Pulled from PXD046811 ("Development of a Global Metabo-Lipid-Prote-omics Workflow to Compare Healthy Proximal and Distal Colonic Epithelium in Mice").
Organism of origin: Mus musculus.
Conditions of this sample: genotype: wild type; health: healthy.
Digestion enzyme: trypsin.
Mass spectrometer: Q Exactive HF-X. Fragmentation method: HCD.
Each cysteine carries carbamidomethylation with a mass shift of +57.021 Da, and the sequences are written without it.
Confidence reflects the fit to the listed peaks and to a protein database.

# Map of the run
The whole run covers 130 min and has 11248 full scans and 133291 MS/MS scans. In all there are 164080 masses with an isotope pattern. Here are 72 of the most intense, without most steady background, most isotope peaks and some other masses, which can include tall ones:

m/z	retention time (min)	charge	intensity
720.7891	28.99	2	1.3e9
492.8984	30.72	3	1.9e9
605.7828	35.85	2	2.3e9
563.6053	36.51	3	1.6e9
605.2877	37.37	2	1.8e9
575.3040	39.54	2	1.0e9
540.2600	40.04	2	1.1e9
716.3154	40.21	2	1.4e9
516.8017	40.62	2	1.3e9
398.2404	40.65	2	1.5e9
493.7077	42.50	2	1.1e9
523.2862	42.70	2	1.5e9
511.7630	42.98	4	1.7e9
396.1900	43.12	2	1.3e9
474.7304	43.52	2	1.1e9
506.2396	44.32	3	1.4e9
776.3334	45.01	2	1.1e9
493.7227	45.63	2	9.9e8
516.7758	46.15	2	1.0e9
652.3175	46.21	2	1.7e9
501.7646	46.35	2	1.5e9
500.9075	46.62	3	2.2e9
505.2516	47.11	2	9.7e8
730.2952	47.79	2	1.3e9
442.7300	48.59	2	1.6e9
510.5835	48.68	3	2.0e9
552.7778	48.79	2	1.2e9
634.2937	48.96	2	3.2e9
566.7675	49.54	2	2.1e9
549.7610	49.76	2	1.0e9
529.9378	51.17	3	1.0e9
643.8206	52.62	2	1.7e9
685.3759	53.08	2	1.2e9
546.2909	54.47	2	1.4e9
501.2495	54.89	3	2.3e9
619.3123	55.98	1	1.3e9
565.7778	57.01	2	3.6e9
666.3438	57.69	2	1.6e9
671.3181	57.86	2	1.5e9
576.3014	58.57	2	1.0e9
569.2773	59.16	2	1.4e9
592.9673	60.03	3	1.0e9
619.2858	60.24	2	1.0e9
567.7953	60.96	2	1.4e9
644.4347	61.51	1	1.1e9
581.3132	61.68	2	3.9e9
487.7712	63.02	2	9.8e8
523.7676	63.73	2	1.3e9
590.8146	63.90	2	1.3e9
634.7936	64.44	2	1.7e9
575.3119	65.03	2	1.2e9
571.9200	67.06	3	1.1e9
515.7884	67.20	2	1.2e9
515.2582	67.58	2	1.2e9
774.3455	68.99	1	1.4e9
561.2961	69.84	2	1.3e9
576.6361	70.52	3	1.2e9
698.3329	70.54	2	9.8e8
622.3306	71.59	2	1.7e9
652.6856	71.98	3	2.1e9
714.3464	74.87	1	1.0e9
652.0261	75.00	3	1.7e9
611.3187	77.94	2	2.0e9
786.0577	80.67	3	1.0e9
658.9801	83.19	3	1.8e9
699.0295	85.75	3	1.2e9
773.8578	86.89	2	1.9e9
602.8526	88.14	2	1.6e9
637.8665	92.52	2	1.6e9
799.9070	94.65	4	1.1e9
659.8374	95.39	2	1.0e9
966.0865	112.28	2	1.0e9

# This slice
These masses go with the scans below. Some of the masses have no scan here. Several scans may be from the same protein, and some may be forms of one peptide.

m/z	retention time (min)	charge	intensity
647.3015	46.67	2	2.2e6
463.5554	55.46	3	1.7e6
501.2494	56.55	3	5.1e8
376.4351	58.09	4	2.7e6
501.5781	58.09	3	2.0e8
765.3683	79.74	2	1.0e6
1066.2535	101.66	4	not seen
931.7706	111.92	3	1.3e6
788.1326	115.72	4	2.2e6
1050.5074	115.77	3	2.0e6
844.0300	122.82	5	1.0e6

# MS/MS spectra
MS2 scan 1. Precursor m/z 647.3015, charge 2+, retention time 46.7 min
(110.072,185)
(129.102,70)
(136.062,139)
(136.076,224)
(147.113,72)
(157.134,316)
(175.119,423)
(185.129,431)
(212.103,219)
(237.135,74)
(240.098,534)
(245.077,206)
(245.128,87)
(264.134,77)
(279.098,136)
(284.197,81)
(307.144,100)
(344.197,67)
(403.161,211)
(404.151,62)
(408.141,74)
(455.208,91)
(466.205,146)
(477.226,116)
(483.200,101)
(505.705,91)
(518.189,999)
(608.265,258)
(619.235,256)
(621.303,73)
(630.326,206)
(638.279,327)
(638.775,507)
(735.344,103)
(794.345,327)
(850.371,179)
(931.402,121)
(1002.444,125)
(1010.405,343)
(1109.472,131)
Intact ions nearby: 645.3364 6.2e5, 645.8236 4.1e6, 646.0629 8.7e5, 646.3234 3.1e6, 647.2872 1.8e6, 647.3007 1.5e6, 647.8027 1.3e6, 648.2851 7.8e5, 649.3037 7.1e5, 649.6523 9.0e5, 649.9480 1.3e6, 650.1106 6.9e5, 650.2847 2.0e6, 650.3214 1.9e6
Peak assignments: 147.113 is y1 +K, 307.144 is y2 +C, 621.303 is y6, 735.344 is y7 +N, 850.371 is y8 +D, 1010.405 is y9 +C, 505.705 is y9(2+), 1109.472 is y10 +V, 185.129 is b2 +AL, 284.197 is b3 +V, 129.102 is y1-18, 157.134 is a2
Sequence: ALVCDNGSGLCK
Posterior probability: 99%
Other contenders: none close

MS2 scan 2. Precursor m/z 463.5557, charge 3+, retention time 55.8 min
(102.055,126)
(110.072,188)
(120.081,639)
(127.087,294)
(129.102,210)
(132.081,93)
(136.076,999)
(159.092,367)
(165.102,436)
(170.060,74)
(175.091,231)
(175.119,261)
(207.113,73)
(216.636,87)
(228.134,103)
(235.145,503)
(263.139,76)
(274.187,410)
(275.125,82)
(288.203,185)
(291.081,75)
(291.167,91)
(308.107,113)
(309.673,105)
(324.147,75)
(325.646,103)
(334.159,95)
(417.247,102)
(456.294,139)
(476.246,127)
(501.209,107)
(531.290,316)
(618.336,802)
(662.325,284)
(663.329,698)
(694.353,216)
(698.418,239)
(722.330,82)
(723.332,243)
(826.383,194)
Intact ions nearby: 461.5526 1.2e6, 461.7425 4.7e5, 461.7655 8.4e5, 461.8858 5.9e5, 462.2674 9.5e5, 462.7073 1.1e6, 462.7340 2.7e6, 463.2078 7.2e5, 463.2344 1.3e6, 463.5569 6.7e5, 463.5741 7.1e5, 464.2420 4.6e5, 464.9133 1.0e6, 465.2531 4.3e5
Peak assignments: 175.119 is y1 +R, 288.203 is y2 +L, 417.247 is y3 +E, 531.290 is y4 +N, 694.353 is y5 +Y, 324.147 is b2 +WH, 102.055 is immonium E, 110.072 is immonium H, 120.081 is immonium F, 136.076 is immonium Y, 159.092 is immonium W
Sequence: WHHSFYNELR
Posterior probability: 95%
Other contenders: none close

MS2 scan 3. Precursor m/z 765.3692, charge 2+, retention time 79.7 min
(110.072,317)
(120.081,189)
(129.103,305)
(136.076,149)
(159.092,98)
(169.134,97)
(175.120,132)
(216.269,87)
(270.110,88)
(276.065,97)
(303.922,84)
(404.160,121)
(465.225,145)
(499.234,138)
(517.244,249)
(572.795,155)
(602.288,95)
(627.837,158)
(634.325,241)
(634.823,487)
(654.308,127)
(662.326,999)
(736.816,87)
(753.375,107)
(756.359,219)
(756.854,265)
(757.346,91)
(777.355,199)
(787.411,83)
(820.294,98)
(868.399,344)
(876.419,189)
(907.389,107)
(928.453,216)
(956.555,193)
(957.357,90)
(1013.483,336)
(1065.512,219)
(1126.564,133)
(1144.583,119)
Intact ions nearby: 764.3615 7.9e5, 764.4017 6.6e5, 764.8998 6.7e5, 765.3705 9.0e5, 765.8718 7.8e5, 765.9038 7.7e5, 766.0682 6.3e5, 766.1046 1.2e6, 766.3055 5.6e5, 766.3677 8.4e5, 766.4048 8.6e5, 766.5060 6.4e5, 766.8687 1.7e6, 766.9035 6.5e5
Peak assignments: 175.120 is y1 +R, 928.453 is y7, 1065.512 is y8 +H, 465.225 is b3 +(fo)-IWH, 602.288 is b4 +H, 756.359 is precursor-18(2+), 756.854 is precursor-17(2+), 110.072 is immonium H, 120.081 is immonium F, 136.076 is immonium Y, 159.092 is immonium W
Sequence: (fo)-IWHHSFYNELR
Posterior probability: 35%
Other contenders: none close

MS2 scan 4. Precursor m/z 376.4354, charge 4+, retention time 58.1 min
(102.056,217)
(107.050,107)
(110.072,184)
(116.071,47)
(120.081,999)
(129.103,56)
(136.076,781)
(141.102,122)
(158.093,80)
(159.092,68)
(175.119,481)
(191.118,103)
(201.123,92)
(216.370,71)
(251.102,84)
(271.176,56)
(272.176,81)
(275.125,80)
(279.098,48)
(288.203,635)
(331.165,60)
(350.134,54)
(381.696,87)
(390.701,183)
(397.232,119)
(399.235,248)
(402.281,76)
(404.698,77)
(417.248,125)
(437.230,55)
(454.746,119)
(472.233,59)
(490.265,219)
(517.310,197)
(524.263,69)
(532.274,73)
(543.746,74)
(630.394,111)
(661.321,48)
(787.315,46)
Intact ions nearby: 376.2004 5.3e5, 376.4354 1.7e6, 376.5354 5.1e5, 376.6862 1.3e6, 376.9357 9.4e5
Compared with scan 2, the neutral mass is about 114.07 Da heavier. The peaks in common include scan 2's y1, y2 and y3.
Peak assignments: 175.119 is y1 +R, 288.203 is y2 +L, 417.248 is y3 +E, 532.274 is y4 +N(deam), 437.230 is b3 +IWH, 661.321 is b5 +HS, 331.165 is b5(2+), 404.698 is b6(2+) +F, 543.746 is b8(2+) +YN(deam), 158.093 is y1-17, 271.176 is y2-17, 399.235 is y3-18, 272.176 is a2, 251.102 is internal YN(deam)-28, 275.125 is internal HH, 279.098 is internal YN(deam), 102.056 is immonium E, 110.072 is immonium H, 120.081 is immonium F, 136.076 is immonium Y, 159.092 is immonium W
Sequence: IWHHSFYN(deam)ELR
Posterior probability: 99%
Other contenders: none close

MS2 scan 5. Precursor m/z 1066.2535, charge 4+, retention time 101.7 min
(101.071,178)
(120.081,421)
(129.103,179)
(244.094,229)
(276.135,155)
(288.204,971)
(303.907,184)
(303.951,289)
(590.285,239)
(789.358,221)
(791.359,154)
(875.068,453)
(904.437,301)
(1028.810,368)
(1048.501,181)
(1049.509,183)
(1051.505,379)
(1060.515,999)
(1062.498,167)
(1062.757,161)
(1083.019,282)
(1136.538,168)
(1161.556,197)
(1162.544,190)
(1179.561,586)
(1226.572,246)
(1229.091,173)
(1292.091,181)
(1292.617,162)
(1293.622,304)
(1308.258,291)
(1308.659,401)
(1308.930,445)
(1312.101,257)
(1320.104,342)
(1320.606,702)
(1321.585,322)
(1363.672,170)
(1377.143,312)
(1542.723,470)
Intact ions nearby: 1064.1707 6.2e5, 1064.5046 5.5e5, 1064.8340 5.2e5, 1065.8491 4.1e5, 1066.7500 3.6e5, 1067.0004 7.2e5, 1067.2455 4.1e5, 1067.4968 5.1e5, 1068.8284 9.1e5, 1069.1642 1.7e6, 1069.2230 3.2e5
Peak assignments: 288.204 is y2 +IR, 1048.501 is y8, 1320.104 is y23(2+), 791.359 is b6, 904.437 is b7 +L, 1051.505 is b8 +F, 1179.561 is b9 +Q, 590.285 is b9(2+), 1162.544 is b9-17, 1542.723 is b27-17(2+), 101.071 is immonium Q, 120.081 is immonium F, 1049.509 is y8 iso1, 1320.606 is y23(2+) iso1
Sequence: FRCPETLFQPSFIGMESAGIHETTYNSIM(ox)KCD(-h2o)IDIR
Posterior probability: 15%
Other contenders: FRCPETLFQPSFIGMESAGIHETTYNSIM(ox)KCDID(-h2o)IR (prob. 15%)
Too few site-determining ions to place the modification firmly.

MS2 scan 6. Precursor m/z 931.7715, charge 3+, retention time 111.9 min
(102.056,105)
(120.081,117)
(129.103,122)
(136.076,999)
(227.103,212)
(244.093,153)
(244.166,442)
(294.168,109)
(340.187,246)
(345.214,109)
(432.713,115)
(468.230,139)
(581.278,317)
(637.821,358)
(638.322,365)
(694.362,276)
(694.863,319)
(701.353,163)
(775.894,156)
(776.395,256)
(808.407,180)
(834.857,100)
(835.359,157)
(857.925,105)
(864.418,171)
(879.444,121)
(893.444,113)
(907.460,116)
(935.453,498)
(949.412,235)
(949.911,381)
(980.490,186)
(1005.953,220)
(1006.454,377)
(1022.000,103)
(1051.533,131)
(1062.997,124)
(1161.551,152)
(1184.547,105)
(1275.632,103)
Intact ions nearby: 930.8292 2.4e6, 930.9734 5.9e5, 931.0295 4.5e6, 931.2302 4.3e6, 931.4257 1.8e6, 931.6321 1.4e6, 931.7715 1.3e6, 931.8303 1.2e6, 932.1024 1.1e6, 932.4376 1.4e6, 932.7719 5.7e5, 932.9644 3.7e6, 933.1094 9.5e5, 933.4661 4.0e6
Peak assignments: 808.407 is y8, 879.444 is y9 +A, 980.490 is y10 +T, 1051.533 is y11 +A, 864.418 is b7, 432.713 is b7(2+), 129.103 is y1-18, 949.412 is b16-17(2+), 102.056 is a1, 120.081 is immonium F, 136.076 is immonium Y, 949.911 is b16-17(2+) iso1
Sequence: EKLCYVALDFENEMATAASSSSLEK
Posterior probability: 60%
Other contenders: none close

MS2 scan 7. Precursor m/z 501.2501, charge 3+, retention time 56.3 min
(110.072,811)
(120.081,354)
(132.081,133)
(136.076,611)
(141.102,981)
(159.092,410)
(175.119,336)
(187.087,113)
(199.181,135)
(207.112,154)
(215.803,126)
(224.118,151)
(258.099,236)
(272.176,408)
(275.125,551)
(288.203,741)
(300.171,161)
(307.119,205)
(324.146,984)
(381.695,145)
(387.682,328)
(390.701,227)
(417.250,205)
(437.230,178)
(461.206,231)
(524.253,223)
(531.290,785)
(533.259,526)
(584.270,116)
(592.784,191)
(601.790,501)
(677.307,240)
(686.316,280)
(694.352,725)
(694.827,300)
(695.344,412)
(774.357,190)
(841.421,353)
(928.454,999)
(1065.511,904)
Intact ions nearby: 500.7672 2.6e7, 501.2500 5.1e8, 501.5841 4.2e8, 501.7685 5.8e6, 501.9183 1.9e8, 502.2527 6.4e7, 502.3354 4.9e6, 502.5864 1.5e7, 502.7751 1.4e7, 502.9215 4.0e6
Against scan 4, this peptide measures about 0.98 Da lighter. Shared peaks include scan 4's b3, y1, y2 and y3. Shifted by that mass: scan 4's y4 to 531.290.
Peak assignments: 175.119 is y1 +R, 288.203 is y2 +L, 417.250 is y3 +E, 531.290 is y4 +N, 694.352 is y5 +Y, 841.421 is y6 +F, 928.454 is y7 +S, 1065.511 is y8 +H, 533.259 is y8(2+), 601.790 is y9(2+) +H, 694.827 is y10(2+) +W, 300.171 is b2 +IW, 437.230 is b3 +H, 524.253 is y8-18(2+), 592.784 is y9-18(2+), 686.316 is y10-17(2+), 272.176 is a2, 275.125 is internal HH, 324.146 is internal WH, 461.206 is internal WHH, 110.072 is immonium H, 120.081 is immonium F, 136.076 is immonium Y, 159.092 is immonium W
Sequence: IWHHSFYNELR
Posterior probability: 99%
Other contenders: none close

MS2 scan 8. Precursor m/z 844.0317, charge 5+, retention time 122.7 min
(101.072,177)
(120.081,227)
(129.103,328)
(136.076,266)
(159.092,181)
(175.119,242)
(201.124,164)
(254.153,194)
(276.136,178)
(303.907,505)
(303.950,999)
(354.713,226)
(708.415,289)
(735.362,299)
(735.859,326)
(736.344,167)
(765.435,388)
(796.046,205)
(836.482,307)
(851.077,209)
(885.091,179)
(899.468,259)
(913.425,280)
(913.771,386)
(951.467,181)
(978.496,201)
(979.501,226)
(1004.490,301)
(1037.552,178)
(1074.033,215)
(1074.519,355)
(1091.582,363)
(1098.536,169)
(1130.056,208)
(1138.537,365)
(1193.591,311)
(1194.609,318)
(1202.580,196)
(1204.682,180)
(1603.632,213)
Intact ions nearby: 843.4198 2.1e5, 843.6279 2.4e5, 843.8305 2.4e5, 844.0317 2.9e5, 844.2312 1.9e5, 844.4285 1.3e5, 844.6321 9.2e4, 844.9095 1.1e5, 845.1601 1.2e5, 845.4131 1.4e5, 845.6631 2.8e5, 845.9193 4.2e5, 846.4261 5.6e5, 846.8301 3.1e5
Peak assignments: 175.119 is y1 +R, 708.415 is y6, 354.713 is y6(2+), 765.435 is y7 +G, 1074.519 is y18(2+), 1138.537 is y19(2+) +Q, 1202.580 is y20(2+) +Q, 851.077 is y21(3+) +F, 913.771 is y23(3+) +ST, 951.467 is y24(3+) +L, 978.496 is b9, 1091.582 is b10 +I, 1204.682 is b11 +L, 254.153 is y4-17(2+), 1193.591 is y20-18(2+), 201.124 is internal SI, 276.136 is internal FQ, 101.072 is immonium Q, 120.081 is immonium F, 136.076 is immonium Y, 159.092 is immonium W, 979.501 is b9 iso1
Sequence: KYSVWIGGSILASLSTFQQM(ox)WISKQEYDEGGPSIVHR at M+2
Posterior probability: 85%
Other contenders: none close

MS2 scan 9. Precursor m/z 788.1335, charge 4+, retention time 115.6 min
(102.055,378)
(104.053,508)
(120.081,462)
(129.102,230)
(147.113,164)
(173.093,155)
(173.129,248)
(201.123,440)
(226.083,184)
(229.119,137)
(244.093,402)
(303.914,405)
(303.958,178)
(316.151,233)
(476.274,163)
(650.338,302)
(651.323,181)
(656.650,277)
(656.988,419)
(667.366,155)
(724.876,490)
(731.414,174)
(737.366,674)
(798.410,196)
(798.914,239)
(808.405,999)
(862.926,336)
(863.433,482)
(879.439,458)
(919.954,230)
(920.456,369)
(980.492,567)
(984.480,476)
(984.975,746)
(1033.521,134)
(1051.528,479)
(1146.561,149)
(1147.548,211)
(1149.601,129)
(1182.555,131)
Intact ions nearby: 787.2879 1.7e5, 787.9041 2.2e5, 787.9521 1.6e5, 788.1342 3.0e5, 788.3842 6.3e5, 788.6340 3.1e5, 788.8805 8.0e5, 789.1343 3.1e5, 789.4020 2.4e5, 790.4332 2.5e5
Peak assignments: 147.113 is y1 +K, 476.274 is y4 +SLE, 650.338 is y6 +SS, 737.366 is y7 +S, 808.405 is y8 +A, 879.439 is y9 +A, 980.492 is y10 +T, 1051.528 is y11 +A, 1182.555 is y12 +M, 229.119 is b2 +DI, 1149.601 is b9, 667.366 is b11(2+) +AL, 724.876 is b12(2+) +D, 798.410 is b13(2+) +F, 862.926 is b14(2+) +E, 919.954 is b15(2+) +N, 984.480 is b16(2+) +E, 656.650 is b16(3+), 129.102 is y1-18, 1033.521 is b8-17, 201.123 is a2, 173.093 is internal AT, 226.083 is internal EN-18, 244.093 is internal EN, 102.055 is immonium E, 104.053 is immonium M, 120.081 is immonium F, 656.988 is b16(3+) iso1, 798.914 is b13(2+) iso1, 863.433 is b14(2+) iso1, 920.456 is b15(2+) iso1, 984.975 is b16(2+) iso1
Sequence: DIKEKLCYVALDFENEMATAASSSSLEK
Posterior probability: 99%
Other contenders: none close

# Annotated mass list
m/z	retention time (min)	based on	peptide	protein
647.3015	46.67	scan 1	ALVCDNGSGLCK	Acta2 (or a close relative)
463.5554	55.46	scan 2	WHHSFYNELR	Acta2 (or a close relative)
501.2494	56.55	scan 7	IWHHSFYNELR	Acta2 (or a close relative)
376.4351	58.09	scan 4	IWHHSFYN(deam)ELR	Acta2 (or a close relative)
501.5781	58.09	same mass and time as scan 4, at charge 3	IWHHSFYN(deam)ELR	Acta2 (or a close relative)
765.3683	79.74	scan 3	(fo)-IWHHSFYNELR (only a guess)	Acta2 (or a close relative), if the peptide is right
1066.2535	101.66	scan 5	FRCPETLFQPSFIGMESAGIHETTYNSIM(ox)KCD(-h2o)IDIR (only a guess)	Acta2 (or a close relative), if the peptide is right
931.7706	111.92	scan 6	EKLCYVALDFENEMATAASSSSLEK (uncertain)	Acta2 (or a close relative), if the peptide is right
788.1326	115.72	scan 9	DIKEKLCYVALDFENEMATAASSSSLEK	Acta2 (or a close relative)
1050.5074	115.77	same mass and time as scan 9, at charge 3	DIKEKLCYVALDFENEMATAASSSSLEK	Acta2 (or a close relative)
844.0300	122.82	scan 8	KYSVWIGGSILASLSTFQQM(ox)WISKQEYDEGGPSIVHR at M+2	a variant or close relative of Acta2

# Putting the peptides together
- Scans 1, 2, 4, 7, 8 and 9: 5 peptides of Actin, aortic smooth muscle (Acta2, P62737) or of its close relatives. Scans 3, 5 and 6 may belong here too.